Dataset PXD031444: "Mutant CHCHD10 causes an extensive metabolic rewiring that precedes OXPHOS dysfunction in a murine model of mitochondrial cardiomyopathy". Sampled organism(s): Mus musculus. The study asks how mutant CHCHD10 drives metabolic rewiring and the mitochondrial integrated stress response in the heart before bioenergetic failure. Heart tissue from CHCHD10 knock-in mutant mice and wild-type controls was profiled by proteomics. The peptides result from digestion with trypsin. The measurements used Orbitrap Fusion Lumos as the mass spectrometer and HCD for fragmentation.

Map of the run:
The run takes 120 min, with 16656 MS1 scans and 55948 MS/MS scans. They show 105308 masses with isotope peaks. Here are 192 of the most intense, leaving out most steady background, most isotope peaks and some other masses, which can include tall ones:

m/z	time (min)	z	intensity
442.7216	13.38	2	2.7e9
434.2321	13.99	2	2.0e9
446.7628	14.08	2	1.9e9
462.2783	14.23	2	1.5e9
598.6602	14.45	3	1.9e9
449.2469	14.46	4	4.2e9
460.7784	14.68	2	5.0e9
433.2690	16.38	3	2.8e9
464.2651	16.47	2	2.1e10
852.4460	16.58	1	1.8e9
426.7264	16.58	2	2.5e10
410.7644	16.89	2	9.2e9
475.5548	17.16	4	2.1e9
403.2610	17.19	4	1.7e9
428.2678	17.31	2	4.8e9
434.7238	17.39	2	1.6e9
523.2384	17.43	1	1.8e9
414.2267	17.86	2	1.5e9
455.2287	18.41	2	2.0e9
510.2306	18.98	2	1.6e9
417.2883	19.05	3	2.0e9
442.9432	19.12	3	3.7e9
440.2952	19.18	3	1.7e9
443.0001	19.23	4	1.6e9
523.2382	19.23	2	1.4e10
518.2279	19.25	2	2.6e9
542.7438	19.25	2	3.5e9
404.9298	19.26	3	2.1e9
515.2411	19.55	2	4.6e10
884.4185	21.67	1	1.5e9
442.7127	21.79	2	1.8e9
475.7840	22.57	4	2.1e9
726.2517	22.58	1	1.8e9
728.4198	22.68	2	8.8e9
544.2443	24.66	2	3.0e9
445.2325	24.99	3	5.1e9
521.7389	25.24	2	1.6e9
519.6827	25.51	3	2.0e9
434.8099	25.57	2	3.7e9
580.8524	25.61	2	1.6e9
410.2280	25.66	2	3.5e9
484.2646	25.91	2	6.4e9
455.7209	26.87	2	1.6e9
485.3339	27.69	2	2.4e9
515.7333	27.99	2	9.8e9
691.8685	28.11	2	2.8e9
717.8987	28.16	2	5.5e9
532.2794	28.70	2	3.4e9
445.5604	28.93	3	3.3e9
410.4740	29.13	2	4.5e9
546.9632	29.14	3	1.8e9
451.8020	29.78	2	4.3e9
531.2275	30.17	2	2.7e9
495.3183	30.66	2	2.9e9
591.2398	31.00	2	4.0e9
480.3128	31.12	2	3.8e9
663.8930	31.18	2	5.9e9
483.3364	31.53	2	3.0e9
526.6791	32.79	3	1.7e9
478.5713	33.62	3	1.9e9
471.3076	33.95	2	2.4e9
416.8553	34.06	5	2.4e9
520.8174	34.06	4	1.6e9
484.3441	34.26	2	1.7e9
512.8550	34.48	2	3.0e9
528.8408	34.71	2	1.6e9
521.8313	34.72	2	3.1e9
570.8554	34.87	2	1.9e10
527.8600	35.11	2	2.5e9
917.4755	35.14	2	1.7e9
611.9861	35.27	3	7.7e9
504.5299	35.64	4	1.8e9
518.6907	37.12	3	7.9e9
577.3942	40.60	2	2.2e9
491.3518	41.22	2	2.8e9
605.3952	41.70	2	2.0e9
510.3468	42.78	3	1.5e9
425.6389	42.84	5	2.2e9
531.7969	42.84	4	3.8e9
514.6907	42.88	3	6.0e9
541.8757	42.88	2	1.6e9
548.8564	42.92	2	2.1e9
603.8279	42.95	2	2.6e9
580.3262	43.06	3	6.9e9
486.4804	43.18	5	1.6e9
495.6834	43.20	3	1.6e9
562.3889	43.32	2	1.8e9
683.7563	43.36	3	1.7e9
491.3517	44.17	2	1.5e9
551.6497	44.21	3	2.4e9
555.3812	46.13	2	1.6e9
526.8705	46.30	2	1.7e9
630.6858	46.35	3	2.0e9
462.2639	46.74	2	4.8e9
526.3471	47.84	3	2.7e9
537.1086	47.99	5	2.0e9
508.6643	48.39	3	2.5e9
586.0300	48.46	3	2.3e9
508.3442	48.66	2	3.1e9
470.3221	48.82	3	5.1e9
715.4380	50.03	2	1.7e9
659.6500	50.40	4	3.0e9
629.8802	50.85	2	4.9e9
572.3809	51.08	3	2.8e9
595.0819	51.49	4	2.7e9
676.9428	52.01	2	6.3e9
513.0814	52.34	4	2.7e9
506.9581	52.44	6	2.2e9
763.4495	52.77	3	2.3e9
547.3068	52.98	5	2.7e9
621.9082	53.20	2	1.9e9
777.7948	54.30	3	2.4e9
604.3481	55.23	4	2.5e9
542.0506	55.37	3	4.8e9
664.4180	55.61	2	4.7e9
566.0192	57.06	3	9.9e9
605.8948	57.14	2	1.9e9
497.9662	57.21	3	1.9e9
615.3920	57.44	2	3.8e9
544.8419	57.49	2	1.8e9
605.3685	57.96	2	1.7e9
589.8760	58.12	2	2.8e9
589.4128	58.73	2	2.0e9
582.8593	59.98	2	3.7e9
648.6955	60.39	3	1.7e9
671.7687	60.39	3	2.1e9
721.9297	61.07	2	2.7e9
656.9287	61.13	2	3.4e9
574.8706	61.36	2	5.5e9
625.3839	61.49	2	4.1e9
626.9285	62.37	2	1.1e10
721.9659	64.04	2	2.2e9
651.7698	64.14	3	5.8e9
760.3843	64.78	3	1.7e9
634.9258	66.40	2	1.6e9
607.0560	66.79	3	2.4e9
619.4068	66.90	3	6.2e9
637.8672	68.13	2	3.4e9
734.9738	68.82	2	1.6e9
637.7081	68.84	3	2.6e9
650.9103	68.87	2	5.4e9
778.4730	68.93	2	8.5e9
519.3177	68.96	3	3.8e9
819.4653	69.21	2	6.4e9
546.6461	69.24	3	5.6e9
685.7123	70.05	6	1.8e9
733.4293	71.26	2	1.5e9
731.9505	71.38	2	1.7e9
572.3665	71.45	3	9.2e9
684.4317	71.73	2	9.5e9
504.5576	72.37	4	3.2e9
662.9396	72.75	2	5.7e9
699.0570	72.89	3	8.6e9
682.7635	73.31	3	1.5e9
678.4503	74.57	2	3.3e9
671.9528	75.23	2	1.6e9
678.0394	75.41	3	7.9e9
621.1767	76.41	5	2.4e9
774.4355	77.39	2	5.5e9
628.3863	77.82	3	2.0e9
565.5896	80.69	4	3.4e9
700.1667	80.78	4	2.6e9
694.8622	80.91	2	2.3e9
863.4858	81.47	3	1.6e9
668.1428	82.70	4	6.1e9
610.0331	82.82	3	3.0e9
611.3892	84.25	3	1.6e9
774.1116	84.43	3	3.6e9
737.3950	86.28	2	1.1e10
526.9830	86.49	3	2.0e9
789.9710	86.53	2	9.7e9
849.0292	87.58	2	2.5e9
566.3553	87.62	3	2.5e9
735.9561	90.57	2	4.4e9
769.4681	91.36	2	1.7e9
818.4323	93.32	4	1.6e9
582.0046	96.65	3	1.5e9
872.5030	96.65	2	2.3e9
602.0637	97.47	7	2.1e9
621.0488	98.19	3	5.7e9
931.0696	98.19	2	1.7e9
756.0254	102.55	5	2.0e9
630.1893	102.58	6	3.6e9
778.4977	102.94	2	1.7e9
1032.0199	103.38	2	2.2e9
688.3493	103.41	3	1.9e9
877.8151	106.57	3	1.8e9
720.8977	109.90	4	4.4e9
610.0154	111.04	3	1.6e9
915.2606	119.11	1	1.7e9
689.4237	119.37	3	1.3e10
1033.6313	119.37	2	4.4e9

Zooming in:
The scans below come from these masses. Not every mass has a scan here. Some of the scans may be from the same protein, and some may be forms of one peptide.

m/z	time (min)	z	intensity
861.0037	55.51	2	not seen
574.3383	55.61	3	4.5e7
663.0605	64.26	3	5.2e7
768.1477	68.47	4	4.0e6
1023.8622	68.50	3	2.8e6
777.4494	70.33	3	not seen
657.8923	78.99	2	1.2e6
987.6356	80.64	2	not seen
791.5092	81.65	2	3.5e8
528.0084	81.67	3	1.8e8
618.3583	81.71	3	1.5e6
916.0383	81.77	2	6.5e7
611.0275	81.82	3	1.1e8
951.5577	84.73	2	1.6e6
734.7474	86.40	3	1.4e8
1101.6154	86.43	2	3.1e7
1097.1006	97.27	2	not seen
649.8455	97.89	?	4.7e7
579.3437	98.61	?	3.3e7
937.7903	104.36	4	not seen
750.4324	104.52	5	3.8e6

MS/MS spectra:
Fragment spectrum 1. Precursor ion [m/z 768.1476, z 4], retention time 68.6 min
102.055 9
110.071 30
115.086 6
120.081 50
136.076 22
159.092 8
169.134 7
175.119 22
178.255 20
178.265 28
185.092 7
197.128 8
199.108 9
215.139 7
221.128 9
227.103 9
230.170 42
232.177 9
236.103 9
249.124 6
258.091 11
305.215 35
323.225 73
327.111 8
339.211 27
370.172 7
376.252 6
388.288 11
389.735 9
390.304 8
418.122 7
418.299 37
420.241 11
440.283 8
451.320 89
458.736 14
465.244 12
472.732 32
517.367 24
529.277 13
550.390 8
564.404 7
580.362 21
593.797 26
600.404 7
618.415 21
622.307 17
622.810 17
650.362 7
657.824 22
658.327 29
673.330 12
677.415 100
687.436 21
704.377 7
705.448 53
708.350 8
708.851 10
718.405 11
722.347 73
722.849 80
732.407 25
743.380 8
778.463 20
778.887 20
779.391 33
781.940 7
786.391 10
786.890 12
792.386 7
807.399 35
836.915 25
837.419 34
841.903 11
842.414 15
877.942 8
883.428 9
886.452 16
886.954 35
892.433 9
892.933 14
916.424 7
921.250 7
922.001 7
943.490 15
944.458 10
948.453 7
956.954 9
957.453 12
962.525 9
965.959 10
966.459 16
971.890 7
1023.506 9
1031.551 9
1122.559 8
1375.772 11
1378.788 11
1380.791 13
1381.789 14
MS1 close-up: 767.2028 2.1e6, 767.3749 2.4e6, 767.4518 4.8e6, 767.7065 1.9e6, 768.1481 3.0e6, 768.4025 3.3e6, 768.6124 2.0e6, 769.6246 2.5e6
Proposed peptide: (tmtpro)-DLC(cam)GGHLEGAEIGSTEITFTPEK(tmtpro)
Confidence: confident
Annotation:
immonium E 102.055
immonium H 110.071
immonium F 120.081
cleaved tag 305.215
y3++ 339.211
y4++ 389.735
b1 420.241
y1 451.320
b6++ 472.732
b7++ 529.277
y2 580.362
b8++ 593.797
b9++ 622.307
b9++ 13C 622.810
b10++ 657.824
b10++ 13C 658.327
y3 677.415
b11++ 722.347
b11++ 13C 722.849
y4 778.463
b12++ 778.887
b12++ 13C 779.391
b5 807.399
b14-H2O++ 841.903
b15-H2O++ 892.433
b15-H2O++ 13C 892.933
b6 944.458
b16-H2O++ 956.954
b16-H2O++ 13C 957.453
b16++ 965.959
b16++ 13C 966.459

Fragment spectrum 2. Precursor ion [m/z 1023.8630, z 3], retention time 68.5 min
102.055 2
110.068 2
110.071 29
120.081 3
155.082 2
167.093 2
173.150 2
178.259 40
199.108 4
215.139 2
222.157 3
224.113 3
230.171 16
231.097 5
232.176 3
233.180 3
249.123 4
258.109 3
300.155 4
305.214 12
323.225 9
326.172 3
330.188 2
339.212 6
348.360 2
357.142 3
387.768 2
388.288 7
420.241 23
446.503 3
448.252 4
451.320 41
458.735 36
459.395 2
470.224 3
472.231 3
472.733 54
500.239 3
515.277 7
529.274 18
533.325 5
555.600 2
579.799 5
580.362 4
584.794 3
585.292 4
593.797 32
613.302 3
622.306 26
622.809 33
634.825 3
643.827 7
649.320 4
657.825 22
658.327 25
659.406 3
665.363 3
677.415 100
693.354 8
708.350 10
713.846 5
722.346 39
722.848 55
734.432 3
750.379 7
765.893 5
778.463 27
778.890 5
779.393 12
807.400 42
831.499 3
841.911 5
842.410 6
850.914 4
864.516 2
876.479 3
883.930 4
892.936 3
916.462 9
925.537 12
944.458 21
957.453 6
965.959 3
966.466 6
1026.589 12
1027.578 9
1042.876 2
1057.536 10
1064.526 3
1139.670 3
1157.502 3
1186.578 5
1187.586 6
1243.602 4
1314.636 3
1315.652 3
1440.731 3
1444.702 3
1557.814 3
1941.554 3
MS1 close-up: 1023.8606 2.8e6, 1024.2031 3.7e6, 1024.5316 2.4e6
The same neutral mass as scan 1, at another charge and at about the same time. Recurring here: that scan's b11++, b12++, b16++, y1, y2, y3, y3++ and y4.
Proposed peptide: (tmtpro)-DLC(cam)GGHLEGAEIGSTEITFTPEK(tmtpro)
Confidence: confident
Annotation:
immonium E 102.055
immonium H 110.071
immonium F 120.081
int(TP) 199.108
int(IT) 215.139
int(TE) 231.097
int(TF) 249.123
int(EGA) 258.109
int(LEG) 300.155
cleaved tag 305.214
y3++ 339.212
b1 420.241
y1 451.320
b6++ 472.733
b7++ 529.274
b2 533.325
y2 580.362
b8-H2O++ 584.794
b8++ 593.797
b9-H2O++ 613.302
b9++ 622.306
b9++ 13C 622.809
b10++ 657.825
b10++ 13C 658.327
y3-H2O 659.406
a3 665.363
y3 677.415
b3 693.354
b11++ 722.346
b11++ 13C 722.848
b4 750.379
y4 778.463
b12++ 778.890
b5 807.400
b14-H2O++ 841.911
b14-H2O++ 13C 842.410
b14++ 850.914
a6 916.462
y5 925.537
b6 944.458
b16++ 965.959
b16++ 13C 966.466
b7 1057.536
y7 1139.670
b8 1186.578
b8 13C 1187.586
b9 1243.602
b10 1314.636

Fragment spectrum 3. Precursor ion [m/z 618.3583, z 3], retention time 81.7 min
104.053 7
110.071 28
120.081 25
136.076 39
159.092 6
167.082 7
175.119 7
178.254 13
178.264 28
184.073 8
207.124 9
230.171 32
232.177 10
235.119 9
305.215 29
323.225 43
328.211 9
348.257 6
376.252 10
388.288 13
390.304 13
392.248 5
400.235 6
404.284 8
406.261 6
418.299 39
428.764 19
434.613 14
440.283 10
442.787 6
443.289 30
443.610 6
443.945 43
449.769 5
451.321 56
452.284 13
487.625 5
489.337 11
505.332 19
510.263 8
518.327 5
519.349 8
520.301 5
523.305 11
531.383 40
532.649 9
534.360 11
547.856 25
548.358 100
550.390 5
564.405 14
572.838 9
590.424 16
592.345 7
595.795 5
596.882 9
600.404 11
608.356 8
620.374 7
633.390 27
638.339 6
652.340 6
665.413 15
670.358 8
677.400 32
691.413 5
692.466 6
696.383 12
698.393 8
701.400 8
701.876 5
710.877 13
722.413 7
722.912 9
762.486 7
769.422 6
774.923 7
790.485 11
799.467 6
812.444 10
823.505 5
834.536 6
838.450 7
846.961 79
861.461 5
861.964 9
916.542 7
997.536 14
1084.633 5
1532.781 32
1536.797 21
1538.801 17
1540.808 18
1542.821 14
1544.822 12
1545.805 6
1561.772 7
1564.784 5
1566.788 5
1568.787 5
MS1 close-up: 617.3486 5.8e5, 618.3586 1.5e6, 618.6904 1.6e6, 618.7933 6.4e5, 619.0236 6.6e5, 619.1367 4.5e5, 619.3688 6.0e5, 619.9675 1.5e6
Proposed peptide: (tmtpro)-FSMVIDNGIVK(tmtpro) plus a sodium ion in place of a proton (+21.982 Da), site not determined
Confidence: tentative
Annotation:
immonium M 104.053
immonium F 120.081
cleaved tag 305.215
y1 451.321
b1 452.284
y2 550.390
b3-H2O 652.340
b3 670.358
y10++ 701.400
b4 769.422
y5 834.536
y7 1084.633

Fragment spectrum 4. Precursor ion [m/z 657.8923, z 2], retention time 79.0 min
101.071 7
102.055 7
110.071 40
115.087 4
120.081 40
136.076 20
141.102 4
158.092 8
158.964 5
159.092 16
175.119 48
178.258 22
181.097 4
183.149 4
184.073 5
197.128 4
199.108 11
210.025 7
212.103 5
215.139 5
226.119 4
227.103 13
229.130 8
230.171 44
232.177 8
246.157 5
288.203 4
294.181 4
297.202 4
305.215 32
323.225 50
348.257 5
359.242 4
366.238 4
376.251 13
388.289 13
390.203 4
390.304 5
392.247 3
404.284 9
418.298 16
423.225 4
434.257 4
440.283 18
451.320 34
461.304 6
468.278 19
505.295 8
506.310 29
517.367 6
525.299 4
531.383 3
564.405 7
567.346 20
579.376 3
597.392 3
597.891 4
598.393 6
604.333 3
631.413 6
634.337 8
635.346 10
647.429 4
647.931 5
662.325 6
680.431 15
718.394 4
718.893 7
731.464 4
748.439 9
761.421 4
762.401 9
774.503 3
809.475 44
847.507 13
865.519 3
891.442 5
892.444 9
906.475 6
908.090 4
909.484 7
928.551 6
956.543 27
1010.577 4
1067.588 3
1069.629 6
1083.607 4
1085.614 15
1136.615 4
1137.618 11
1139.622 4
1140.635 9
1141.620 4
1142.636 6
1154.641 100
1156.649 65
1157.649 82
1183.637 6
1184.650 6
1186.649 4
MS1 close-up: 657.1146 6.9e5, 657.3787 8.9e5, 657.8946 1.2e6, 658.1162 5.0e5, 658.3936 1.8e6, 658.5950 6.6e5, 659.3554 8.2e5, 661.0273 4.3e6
Proposed peptide: (tmtpro)-YVIEFIAR
Confidence: confident
Annotation:
immonium E 102.055
immonium F 120.081
immonium Y 136.076
y1-NH3 158.092
y1 175.119
y2-NH3 229.130
y2 246.157
cleaved tag 305.215
y3 359.242
int(IEF) 390.203
a1 440.283
b1 468.278
y4 506.310
b2 567.346
y5 635.346
b3 680.431
y6 748.439
b4 809.475
y7 847.507
a5 928.551
b5 956.543
b6 1069.629

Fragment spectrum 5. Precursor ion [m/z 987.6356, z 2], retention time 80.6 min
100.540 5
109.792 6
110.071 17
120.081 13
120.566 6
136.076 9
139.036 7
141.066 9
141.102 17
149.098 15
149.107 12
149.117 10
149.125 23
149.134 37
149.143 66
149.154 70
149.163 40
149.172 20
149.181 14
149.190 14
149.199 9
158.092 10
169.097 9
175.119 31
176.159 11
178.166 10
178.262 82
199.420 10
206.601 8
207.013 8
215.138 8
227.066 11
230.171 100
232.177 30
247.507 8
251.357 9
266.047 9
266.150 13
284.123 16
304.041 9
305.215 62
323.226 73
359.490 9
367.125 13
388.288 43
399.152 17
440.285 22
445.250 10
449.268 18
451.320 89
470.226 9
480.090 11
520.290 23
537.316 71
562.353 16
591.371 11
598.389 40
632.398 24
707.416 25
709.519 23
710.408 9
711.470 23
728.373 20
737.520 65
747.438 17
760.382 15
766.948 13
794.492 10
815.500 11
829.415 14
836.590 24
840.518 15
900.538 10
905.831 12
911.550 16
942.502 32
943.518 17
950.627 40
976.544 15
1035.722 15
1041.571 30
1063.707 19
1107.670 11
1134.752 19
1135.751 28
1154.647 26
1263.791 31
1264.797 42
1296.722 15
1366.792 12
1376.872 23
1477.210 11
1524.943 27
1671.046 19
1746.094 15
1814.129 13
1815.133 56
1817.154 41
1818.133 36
Proposed peptide: (tmtpro)-K(tmtpro)VNLAELFK(tmtpro)
Confidence: confident
Annotation:
immonium F 120.081
cleaved tag 305.215
y1 451.320
y2 598.389
b6++ 632.398
a1 709.519
y3 711.470
b1 737.520
b2 836.590
y4 840.518
y5 911.550
b3 950.627
a4 1035.722
b4 1063.707
b5 1134.752
b6 1263.791
b6 13C 1264.797
b7 1376.872

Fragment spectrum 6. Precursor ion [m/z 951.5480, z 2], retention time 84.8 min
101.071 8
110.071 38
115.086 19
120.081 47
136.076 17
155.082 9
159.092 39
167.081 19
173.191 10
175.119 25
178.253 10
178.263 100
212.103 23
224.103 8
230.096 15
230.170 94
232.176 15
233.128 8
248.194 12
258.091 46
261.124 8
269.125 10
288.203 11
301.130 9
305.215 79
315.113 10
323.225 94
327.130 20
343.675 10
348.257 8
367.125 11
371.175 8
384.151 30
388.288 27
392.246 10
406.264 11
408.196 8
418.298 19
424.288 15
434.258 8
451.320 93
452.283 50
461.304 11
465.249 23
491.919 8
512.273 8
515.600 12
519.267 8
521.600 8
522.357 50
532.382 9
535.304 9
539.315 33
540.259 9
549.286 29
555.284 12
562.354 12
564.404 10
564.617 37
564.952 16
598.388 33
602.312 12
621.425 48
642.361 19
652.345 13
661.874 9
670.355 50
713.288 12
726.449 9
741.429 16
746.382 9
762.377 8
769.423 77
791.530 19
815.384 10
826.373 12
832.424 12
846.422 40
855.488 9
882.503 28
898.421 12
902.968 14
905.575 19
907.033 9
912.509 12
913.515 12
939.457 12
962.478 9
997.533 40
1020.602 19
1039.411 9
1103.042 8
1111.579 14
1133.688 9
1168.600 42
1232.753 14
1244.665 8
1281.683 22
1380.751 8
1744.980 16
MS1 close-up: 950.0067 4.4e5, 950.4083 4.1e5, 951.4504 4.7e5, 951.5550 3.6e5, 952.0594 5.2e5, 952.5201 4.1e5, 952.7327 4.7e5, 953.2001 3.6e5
Proposed peptide: (tmtpro)-FSMVIDNGIVK(tmtpro)A
Confidence: fairly confident
Annotation:
immonium F 120.081
cleaved tag 305.215
a1 424.288
b1 452.283
y2 522.357
b2 539.315
y3 621.425
a3 642.361
b3-H2O 652.345
b3 670.355
a4 741.429
b4 769.423
y5 791.530
b5 882.503
y6 905.575
b11++ 907.033
b6 997.533
y7 1020.602
b7 1111.579
y8 1133.688
b8 1168.600
y9 1232.753
b9 1281.683
b10 1380.751

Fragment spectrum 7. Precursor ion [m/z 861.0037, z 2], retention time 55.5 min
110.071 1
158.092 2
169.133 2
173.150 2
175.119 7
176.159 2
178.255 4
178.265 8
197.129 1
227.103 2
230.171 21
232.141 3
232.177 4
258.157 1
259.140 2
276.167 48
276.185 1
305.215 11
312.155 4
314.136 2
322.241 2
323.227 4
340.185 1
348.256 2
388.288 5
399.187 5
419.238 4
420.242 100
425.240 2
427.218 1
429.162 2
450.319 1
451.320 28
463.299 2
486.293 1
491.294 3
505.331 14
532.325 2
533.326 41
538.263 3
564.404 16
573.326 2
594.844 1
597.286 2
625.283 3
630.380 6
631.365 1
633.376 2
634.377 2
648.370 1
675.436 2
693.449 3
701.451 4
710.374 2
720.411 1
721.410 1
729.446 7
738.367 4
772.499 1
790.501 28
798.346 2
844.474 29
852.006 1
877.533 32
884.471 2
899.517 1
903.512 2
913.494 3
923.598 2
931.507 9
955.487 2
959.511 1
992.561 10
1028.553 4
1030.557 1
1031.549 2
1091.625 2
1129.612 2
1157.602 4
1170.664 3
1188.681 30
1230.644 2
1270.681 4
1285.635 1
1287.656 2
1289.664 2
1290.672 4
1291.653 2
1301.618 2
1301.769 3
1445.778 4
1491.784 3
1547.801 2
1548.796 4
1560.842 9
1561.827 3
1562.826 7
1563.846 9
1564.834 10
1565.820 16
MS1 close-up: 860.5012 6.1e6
Proposed peptide: (tmtpro)-DIPVDSPELK(tmtpro)
Confidence: confident
Annotation:
int(PV-CO) 169.133
int(PV) 197.129
int(PE) 227.103
cleaved tag 305.215
int(PVD) 312.155
int(SPE) 314.136
int(PEL) 340.185
int(PVDS) 399.187
b1 420.242
int(IPVD) 425.240
int(SPEL) 427.218
int(DSPE) 429.162
y1 451.320
a2 505.331
b2 533.326
y2 564.404
y8++ 594.844
int(PVDSPE) 625.283
b3 630.380
y3-H2O 675.436
y3 693.449
a4 701.451
b4 729.446
y4 790.501
b5 844.474
prec-H2O++ 852.006
y5 877.533
a6 903.512
b6-H2O 913.494
b6 931.507
y6 992.561
b7 1028.553
y7 1091.625
a8 1129.612
b8 1157.602
y8-H2O 1170.664
y8 1188.681
b9 1270.681
y9 1301.769
Looks chimeric with: (tmtpro)-WK(tmtpro)MEFDTR, charge 2, m/z 860.97; its peaks: y1 175.119, y2 276.167, y4 538.263, y6 798.346, b2 923.598, y7 1230.644, b6 1445.778

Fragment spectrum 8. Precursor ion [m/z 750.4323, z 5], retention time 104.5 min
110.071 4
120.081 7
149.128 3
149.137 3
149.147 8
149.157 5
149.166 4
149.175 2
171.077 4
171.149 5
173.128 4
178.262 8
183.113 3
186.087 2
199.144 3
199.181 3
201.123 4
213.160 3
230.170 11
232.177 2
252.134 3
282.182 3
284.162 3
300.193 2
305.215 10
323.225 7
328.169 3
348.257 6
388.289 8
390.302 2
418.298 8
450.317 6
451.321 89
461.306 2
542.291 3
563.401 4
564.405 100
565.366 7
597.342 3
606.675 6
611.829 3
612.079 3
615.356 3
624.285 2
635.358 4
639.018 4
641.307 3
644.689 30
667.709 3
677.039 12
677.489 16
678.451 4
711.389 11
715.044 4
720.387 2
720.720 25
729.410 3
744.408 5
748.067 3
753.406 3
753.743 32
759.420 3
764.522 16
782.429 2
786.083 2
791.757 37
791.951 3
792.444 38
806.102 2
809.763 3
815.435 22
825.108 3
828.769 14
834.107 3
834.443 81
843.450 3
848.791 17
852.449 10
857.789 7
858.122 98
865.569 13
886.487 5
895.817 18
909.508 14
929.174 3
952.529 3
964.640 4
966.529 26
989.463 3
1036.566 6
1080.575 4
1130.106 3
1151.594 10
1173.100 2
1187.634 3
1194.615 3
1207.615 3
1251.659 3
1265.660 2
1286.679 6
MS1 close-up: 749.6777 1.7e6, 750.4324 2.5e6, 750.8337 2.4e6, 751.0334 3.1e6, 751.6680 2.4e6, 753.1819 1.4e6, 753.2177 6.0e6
Proposed peptide: (tmtpro)-LFLNEDDK(tmtpro)PHNPMVNAGAIVVTSLIK(tmtpro)
Confidence: confident
Annotation:
immonium H 110.071
immonium F 120.081
int(VV-CO) 171.149
int(VT-CO) 173.128
int(VT-H2O) 183.113
int(NA) 186.087
int(VV) 199.144
int(VT) 201.123
int(IV) 213.160
int(VVT-H2O) 282.182
int(VVT) 300.193
cleaved tag 305.215
int(PMV) 328.169
a1 390.302
b1 418.298
y1 451.321
y2 564.405
b2 565.366
b10+++ 606.675
b11+++ 644.689
b12+++ 677.039
y3 677.489
b3 678.451
b13+++ 720.720
b14+++ 753.743
y4 764.522
b15+++ 791.757
b8++ 792.444
b16+++ 815.435
b17+++ 834.443
b18+++ 858.122
y5 865.569
b19+++ 895.817
b10++ 909.508
y6 964.640
b11++ 966.529
b6 1036.566
b13++ 1080.575
b14++ 1130.106
b7 1151.594
b18++ 1286.679

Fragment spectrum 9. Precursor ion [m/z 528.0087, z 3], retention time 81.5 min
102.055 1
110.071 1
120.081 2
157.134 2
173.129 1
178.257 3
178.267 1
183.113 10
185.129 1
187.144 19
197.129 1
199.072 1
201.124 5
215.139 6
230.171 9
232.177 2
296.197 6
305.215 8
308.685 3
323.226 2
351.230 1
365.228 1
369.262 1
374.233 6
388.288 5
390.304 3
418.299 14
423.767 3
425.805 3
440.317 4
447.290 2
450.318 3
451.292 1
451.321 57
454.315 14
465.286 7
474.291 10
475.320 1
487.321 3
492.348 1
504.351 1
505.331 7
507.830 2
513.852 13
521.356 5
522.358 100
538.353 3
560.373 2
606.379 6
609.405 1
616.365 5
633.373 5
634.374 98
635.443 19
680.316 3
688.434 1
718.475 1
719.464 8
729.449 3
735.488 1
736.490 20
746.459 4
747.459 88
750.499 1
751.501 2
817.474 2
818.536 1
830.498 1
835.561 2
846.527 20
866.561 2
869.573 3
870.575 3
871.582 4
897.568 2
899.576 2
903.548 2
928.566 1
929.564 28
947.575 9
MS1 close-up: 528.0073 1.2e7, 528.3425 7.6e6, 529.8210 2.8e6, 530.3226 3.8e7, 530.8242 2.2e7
Proposed peptide: (tmtpro)-LSEIVTLAK(tmtpro)
Confidence: confident
Annotation:
immonium E 102.055
int(LA-CO) 157.134
int(VT-CO) 173.129
int(VT-H2O) 183.113
int(LA) 185.129
int(TL-CO) 187.144
int(TL-H2O) 197.129
int(VT) 201.124
int(TL) 215.139
cleaved tag 305.215
a1 390.304
b1 418.299
y1 451.321
b2-H2O 487.321
y2-H2O 504.351
b2 505.331
y2 522.358
a3 606.379
b3-H2O 616.365
b3 634.374
y3 635.443
y4-H2O 718.475
y4-NH3 719.464
b4-H2O 729.449
y4 736.490
b4 747.459
y5-NH3 818.536
y5 835.561
b5 846.527
b6-H2O 929.564
b6 947.575

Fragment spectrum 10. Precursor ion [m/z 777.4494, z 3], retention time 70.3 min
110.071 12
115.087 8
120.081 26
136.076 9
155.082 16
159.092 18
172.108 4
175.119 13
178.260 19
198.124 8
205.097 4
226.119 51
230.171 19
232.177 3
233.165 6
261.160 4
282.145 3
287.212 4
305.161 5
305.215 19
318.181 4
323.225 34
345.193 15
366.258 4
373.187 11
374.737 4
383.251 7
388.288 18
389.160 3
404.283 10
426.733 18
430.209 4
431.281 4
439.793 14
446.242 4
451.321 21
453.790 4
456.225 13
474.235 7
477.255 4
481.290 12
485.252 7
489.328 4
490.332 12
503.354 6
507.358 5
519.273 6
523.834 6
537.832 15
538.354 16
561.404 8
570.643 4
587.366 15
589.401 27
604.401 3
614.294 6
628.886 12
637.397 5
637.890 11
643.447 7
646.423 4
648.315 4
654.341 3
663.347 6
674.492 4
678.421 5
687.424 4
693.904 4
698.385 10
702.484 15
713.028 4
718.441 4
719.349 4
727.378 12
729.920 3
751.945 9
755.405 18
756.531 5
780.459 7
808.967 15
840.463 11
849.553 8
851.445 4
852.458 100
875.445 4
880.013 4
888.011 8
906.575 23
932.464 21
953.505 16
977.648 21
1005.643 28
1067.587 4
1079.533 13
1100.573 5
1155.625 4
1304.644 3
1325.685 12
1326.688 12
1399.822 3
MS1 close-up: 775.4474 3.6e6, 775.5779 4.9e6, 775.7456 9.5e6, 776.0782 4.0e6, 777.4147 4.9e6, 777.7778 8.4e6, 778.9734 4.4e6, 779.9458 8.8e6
Proposed peptide: K(tmtpro)GVLFGVPGAFTPGC(cam)SK(tmtpro)
Confidence: confident
Annotation:
immonium F 120.081
int(PGA) 226.119
cleaved tag 305.215
int(LFG) 318.181
int(PGAF) 373.187
y5++ 426.733
y1 451.321
b6++ 453.790
int(PGAFT) 474.235
y6++ 477.255
b2 490.332
y2 538.354
a3 561.404
b3 589.401
y10-H2O++ 654.341
y10++ 663.347
a4 674.492
y3 698.385
b4 702.484
y4 755.405
b5 849.553
y5 852.458
b6 906.575
y6 953.505
a7 977.648
b7 1005.643
y7 1100.573
y10 1325.685
y10 13C 1326.688

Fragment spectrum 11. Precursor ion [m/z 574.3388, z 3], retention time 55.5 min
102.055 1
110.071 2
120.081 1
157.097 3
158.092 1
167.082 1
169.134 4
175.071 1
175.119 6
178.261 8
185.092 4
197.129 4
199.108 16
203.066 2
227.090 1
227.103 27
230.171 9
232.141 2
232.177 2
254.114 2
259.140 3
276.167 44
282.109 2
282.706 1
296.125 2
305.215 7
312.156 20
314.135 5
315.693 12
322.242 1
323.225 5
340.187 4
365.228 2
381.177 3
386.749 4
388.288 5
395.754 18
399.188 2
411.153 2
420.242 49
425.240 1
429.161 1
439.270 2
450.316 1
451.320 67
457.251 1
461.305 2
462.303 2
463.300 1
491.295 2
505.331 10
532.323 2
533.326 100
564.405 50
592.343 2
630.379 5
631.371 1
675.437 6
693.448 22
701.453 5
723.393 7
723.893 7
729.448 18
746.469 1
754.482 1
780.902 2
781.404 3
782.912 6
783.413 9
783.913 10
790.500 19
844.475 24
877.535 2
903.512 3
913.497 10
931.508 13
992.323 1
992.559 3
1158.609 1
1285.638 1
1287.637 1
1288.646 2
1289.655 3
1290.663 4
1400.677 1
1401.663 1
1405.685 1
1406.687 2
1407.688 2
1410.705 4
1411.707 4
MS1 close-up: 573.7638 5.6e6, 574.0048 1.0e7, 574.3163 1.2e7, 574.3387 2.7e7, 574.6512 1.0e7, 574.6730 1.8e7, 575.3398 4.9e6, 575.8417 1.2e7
The same neutral mass as scan 7, in a different charge state and at about the same time. The peaks in common include that scan's b5, b6, y1, y2, y3, y4, y5 and y6.
Proposed peptide: (tmtpro)-DIPVDSPELK(tmtpro)
Confidence: confident
Annotation:
immonium E 102.055
int(SP-CO) 157.097
int(SP-H2O) 167.082
int(PV-CO) 169.134
int(DS-CO) 175.071
int(SP) 185.092
int(PV) 197.129
int(PE-CO) 199.108
int(DS) 203.066
int(PE) 227.103
y2++ 282.706
int(SPE-H2O) 296.125
cleaved tag 305.215
int(PVD) 312.156
int(SPE) 314.135
int(PEL) 340.187
y4-H2O++ 386.749
y4++ 395.754
int(PVDS) 399.188
b1 420.242
int(IPVD) 425.240
int(DSPE) 429.161
y5++ 439.270
y1 451.320
a2 505.331
b2 533.326
y2 564.405
b3 630.379
y3-H2O 675.437
y3 693.448
a4 701.453
b4 729.448
y4 790.500
b5 844.475
y5 877.535
a6 903.512
b6-H2O 913.497
b6 931.508
y6 992.559

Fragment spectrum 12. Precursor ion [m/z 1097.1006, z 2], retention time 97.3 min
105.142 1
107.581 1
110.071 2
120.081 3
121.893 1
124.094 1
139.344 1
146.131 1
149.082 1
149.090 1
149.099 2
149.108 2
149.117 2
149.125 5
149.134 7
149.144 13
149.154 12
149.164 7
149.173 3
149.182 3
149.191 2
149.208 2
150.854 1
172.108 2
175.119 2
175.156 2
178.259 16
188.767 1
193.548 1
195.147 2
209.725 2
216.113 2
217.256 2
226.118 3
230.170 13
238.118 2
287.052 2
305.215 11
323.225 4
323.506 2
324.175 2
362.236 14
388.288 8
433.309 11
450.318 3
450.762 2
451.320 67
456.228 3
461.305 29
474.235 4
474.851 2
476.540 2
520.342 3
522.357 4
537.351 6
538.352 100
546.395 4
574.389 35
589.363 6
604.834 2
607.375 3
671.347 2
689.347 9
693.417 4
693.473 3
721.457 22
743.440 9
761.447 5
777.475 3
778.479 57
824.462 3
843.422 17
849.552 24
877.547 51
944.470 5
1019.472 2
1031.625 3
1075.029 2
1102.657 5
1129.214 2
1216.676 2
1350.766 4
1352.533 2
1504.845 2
Proposed peptide: (tmtpro)-GVLFGVPGAFTPGC(triox)SK(tmtpro)
Confidence: fairly confident
Annotation:
immonium F 120.081
int(PGA) 226.118
cleaved tag 305.215
b1 362.236
a2 433.309
y1 451.320
b2 461.305
int(PGAFT) 474.235
y2-H2O 520.342
y2 538.352
a3 546.395
b3 574.389
y3 689.347
b4 721.457
b5 778.479
y5 843.422
a6 849.552
b6 877.547
y6 944.470
b8 1031.625
b9 1102.657
b11 1350.766
b13 1504.845

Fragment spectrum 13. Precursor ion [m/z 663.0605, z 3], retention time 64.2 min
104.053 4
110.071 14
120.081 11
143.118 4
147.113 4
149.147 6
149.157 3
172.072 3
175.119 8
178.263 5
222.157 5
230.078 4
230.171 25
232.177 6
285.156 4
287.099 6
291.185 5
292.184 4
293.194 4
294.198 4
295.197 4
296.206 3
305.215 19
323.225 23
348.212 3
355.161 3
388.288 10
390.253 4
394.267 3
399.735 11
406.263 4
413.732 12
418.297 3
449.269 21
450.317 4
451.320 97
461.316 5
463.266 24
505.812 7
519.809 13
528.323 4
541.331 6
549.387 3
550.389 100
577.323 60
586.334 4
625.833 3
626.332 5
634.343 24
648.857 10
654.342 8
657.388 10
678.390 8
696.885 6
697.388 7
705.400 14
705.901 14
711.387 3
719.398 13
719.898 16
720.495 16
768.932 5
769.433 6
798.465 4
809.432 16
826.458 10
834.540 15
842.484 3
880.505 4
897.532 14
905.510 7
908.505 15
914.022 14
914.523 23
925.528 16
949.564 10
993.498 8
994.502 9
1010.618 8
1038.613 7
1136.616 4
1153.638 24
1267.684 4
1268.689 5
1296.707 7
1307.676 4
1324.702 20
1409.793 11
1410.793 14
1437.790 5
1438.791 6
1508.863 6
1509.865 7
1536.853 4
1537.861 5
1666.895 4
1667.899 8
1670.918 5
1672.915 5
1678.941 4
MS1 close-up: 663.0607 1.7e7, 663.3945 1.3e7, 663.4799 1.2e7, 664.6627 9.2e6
Proposed peptide: (tmtpro)-RFSMVIDNGIVK(tmtpro)
Confidence: confident
Annotation:
immonium M 104.053
immonium F 120.081
int(NG) 172.072
int(DN) 230.078
int(NGI) 285.156
int(DNG) 287.099
cleaved tag 305.215
b3++ 348.212
b4++ 413.732
y1 451.320
b1 461.316
b5++ 463.266
b6++ 519.809
y2 550.389
b7++ 577.323
b8-NH3++ 625.833
b8++ 634.343
b9-NH3++ 654.342
prec-NH3+++ 657.388
b3-NH3 678.390
b10++ 719.398
b10++ 13C 719.898
y4 720.495
b11++ 768.932
b11++ 13C 769.433
a4 798.465
b4-NH3 809.432
b4 826.458
y5 834.540
a5 897.532
b5-NH3 908.505
b5 925.528
y6 949.564
a6 1010.618
b6 1038.613
b7-NH3 1136.616
b7 1153.638
b8 1267.684
b8 13C 1268.689
a9 1296.707
b9-NH3 1307.676
b9 1324.702
a10 1409.793
a10 13C 1410.793
b10 1437.790
b10 13C 1438.791
a11 1508.863
a11 13C 1509.865
b11 1536.853
b11 13C 1537.861

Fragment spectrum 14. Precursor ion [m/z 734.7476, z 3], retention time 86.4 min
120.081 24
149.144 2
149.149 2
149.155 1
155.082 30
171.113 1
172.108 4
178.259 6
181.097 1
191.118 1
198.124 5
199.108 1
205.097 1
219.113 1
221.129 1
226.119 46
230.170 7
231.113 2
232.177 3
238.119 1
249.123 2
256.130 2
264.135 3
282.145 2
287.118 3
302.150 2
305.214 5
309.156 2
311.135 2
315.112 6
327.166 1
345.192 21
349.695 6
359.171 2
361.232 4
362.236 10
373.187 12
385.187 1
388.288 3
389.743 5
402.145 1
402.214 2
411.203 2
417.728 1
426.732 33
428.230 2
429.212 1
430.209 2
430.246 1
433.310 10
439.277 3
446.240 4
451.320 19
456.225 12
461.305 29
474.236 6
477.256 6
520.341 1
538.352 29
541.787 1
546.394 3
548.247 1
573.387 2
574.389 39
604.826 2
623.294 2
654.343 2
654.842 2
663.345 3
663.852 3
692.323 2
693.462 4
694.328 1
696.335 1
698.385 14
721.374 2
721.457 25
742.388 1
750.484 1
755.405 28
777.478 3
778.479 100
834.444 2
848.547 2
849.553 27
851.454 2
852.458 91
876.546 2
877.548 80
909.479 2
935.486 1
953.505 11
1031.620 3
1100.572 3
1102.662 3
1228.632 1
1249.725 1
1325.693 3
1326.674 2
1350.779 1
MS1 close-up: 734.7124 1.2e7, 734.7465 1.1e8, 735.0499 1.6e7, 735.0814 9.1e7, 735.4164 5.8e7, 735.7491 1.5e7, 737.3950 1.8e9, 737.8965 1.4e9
Compared with scan 12, the neutral mass is about 9.03 Da heavier. The peaks in common include scan 12's b4, b5, b6, b8, b9, b11, y1 and y2. Shifted by that mass: scan 12's y3 to 698.385, y5 to 852.458, y6 to 953.505.
Proposed peptide: (tmtpro)-GVLFGVPGAFTPGC(cam)SK(tmtpro)
Confidence: confident
Annotation:
immonium F 120.081
int(PG) 155.082
int(TP-CO) 171.113
int(TP-H2O) 181.097
int(AF-CO) 191.118
int(TP) 199.108
int(FG) 205.097
int(AF) 219.113
int(FT-CO) 221.129
int(PGA) 226.119
int(FT-H2O) 231.113
int(TPG-H2O) 238.119
int(FT) 249.123
int(TPG) 256.130
cleaved tag 305.214
int(PGC(cam)) 315.112
y3++ 349.695
b1 362.236
int(PGAF) 373.187
int(PGC(cam)S) 402.145
y5-H2O++ 417.728
y5++ 426.732
a2 433.310
y1 451.320
b2 461.305
int(PGAFT) 474.236
y6++ 477.256
y2-H2O 520.341
y2 538.352
y7-H2O++ 541.787
a3 546.394
b3 574.389
y10-H2O++ 654.343
y10-H2O++ 13C 654.842
y10++ 663.345
y10++ 13C 663.852
a4 693.462
y3 698.385
b4 721.457
a5 750.484
y4 755.405
b5 778.479
y5-H2O 834.444
a6 849.553
y5 852.458
b6 877.548
y6-H2O 935.486
y6 953.505
b8 1031.620
y7 1100.572
b9 1102.662
y9 1228.632
b10 1249.725
y10 1325.693
b11 1350.779

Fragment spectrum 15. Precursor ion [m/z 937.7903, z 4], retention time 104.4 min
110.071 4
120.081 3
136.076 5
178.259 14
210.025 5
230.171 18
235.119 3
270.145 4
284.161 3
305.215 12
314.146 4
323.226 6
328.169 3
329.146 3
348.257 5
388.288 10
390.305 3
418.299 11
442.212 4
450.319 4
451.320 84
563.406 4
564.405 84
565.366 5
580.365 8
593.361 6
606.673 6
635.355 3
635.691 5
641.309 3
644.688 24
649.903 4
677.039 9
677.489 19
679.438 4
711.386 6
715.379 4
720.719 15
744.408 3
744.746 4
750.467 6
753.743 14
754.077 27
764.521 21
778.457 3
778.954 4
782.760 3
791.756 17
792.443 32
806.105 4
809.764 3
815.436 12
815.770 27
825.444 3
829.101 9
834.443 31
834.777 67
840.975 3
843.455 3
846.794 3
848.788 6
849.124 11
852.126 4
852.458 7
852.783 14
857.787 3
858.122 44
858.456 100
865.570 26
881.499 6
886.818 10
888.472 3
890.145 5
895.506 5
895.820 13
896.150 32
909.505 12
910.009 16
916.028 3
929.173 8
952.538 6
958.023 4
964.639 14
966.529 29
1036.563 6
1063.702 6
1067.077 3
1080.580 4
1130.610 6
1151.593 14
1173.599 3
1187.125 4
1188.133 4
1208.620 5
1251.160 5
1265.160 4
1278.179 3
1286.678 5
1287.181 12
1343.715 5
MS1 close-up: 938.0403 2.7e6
Same neutral mass as scan 8, in a different charge state and at about the same time. The peaks in common include scan 8's b18+++, b19+++, y1, y2, y3, y4, y5 and y6.
Proposed peptide: (tmtpro)-LFLNEDDK(tmtpro)PHNPMVNAGAIVVTSLIK(tmtpro)
Confidence: confident
Annotation:
immonium H 110.071
immonium F 120.081
int(PH) 235.119
cleaved tag 305.215
int(NAGA) 314.146
int(PMV) 328.169
a1 390.305
b1 418.299
int(NPMV) 442.212
y1 451.320
y2 564.405
b2 565.366
b10+++ 606.673
b11+++ 644.688
b12+++ 677.039
y3 677.489
y11-H2O++ 679.438
b13+++ 720.719
b14+++ 753.743
b14+++ 13C 754.077
y4 764.521
b15+++ 791.756
b8++ 792.443
b16+++ 815.436
b16+++ 13C 815.770
b17+++ 834.443
b17+++ 13C 834.777
b9++ 840.975
b18+++ 858.122
b18+++ 13C 858.456
y5 865.570
b19+++ 895.820
b19+++ 13C 896.150
b10++ 909.505
b10++ 13C 910.009
b11-NH3++ 958.023
y6 964.639
b11++ 966.529
b6 1036.563
y7 1063.702
b13++ 1080.580
b7 1151.593
b15++ 1187.125
b17++ 1251.160
b18++ 1286.678
b18++ 13C 1287.181

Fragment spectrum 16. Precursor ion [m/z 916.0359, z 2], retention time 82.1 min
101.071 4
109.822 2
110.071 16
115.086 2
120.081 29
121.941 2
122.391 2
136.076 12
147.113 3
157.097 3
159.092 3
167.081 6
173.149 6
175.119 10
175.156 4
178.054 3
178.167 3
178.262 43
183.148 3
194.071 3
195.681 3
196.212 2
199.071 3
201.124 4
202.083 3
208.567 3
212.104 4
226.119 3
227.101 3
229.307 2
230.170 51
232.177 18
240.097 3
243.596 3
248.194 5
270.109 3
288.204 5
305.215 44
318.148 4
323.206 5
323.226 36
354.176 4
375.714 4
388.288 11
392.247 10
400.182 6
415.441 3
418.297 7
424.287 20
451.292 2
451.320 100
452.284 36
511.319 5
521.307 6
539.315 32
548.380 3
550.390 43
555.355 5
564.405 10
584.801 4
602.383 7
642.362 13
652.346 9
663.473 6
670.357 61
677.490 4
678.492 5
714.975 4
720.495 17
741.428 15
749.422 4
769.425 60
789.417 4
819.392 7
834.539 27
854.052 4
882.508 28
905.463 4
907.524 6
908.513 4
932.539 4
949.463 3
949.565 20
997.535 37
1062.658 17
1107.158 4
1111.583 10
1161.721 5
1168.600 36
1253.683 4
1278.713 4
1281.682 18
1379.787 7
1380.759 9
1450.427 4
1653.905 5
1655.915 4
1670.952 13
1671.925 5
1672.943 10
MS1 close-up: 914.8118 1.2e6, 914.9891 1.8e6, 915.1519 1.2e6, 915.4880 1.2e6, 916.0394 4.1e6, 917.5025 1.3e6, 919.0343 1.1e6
Compared with scan 6, this peptide measures about 71.02 Da lighter. The peaks in common include scan 6's b3, b4, b5, b6, b7, b8, b9 and b10. Moved by the same mass: scan 6's y3 to 550.390 (y2 here), y5 to 720.495 (y4 here), y6 to 834.539 (y5 here), y7 to 949.565 (y6 here), y8 to 1062.658 (y7 here).
Proposed peptide: (tmtpro)-FSMVIDNGIVK(tmtpro)
Confidence: confident
Annotation:
immonium F 120.081
cleaved tag 305.215
int(SMV) 318.148
int(IDNG) 400.182
a1 424.287
y1 451.320
b1 452.284
a2 511.319
b2-H2O 521.307
b2 539.315
y2 550.390
a3 642.362
b3-H2O 652.346
y3 663.473
b3 670.357
y4 720.495
a4 741.428
b4 769.425
y5 834.539
b5 882.508
prec-NH3++ 907.524
y6-NH3 932.539
y6 949.565
b6 997.535
y7 1062.658
b7 1111.583
y8 1161.721
b8 1168.600
a9 1253.683
b9 1281.682
y10 1379.787
b10 1380.759

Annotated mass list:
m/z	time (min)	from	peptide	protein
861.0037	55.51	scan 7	(tmtpro)-DIPVDSPELK(tmtpro)	Kng1
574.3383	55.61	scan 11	(tmtpro)-DIPVDSPELK(tmtpro)	Kng1
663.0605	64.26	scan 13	(tmtpro)-RFSMVIDNGIVK(tmtpro)	Prdx5
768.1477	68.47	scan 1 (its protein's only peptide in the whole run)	(tmtpro)-DLC(cam)GGHLEGAEIGSTEITFTPEK(tmtpro)	RtcA (rests on one peptide)
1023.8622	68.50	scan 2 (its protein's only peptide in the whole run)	(tmtpro)-DLC(cam)GGHLEGAEIGSTEITFTPEK(tmtpro)	RtcA (rests on one peptide)
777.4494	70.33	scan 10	K(tmtpro)GVLFGVPGAFTPGC(cam)SK(tmtpro)	Prdx5
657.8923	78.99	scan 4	(tmtpro)-YVIEFIAR	Kng1
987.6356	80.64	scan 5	(tmtpro)-K(tmtpro)VNLAELFK(tmtpro)	Prdx5
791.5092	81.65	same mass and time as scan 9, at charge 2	(tmtpro)-LSEIVTLAK(tmtpro)	Sucla2
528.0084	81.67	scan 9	(tmtpro)-LSEIVTLAK(tmtpro)	Sucla2
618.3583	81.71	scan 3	(tmtpro)-FSMVIDNGIVK(tmtpro), carrying a sodium ion in place of a proton (+21.982 Da) at an undetermined site (only a guess)	Prdx5, if the peptide is right
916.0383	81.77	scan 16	(tmtpro)-FSMVIDNGIVK(tmtpro)	Prdx5
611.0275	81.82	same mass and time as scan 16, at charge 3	(tmtpro)-FSMVIDNGIVK(tmtpro)	Prdx5
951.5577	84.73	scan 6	(tmtpro)-FSMVIDNGIVK(tmtpro)A	Prdx5
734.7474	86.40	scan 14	(tmtpro)-GVLFGVPGAFTPGC(cam)SK(tmtpro)	Prdx5
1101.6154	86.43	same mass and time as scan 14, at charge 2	(tmtpro)-GVLFGVPGAFTPGC(cam)SK(tmtpro)	Prdx5
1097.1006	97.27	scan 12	(tmtpro)-GVLFGVPGAFTPGC(triox)SK(tmtpro)	Prdx5
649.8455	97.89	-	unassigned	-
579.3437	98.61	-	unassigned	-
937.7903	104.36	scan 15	(tmtpro)-LFLNEDDK(tmtpro)PHNPMVNAGAIVVTSLIK(tmtpro)	Gls
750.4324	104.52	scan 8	(tmtpro)-LFLNEDDK(tmtpro)PHNPMVNAGAIVVTSLIK(tmtpro)	Gls

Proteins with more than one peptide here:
- Scans 4, 7 and 11: 2 peptides of Kininogen-1 (Kng1, O08677). These scans cover residues 269-278 and 316-323 of its 661 residues.
- Scans 5, 6, 10, 12, 13, 14 and 16: 6 peptides of Peroxiredoxin-5, mitochondrial (Prdx5, P99029). These scans cover residues 71-79, 82-98 and 176-188 of its 210 residues. Scan 3 may belong here too.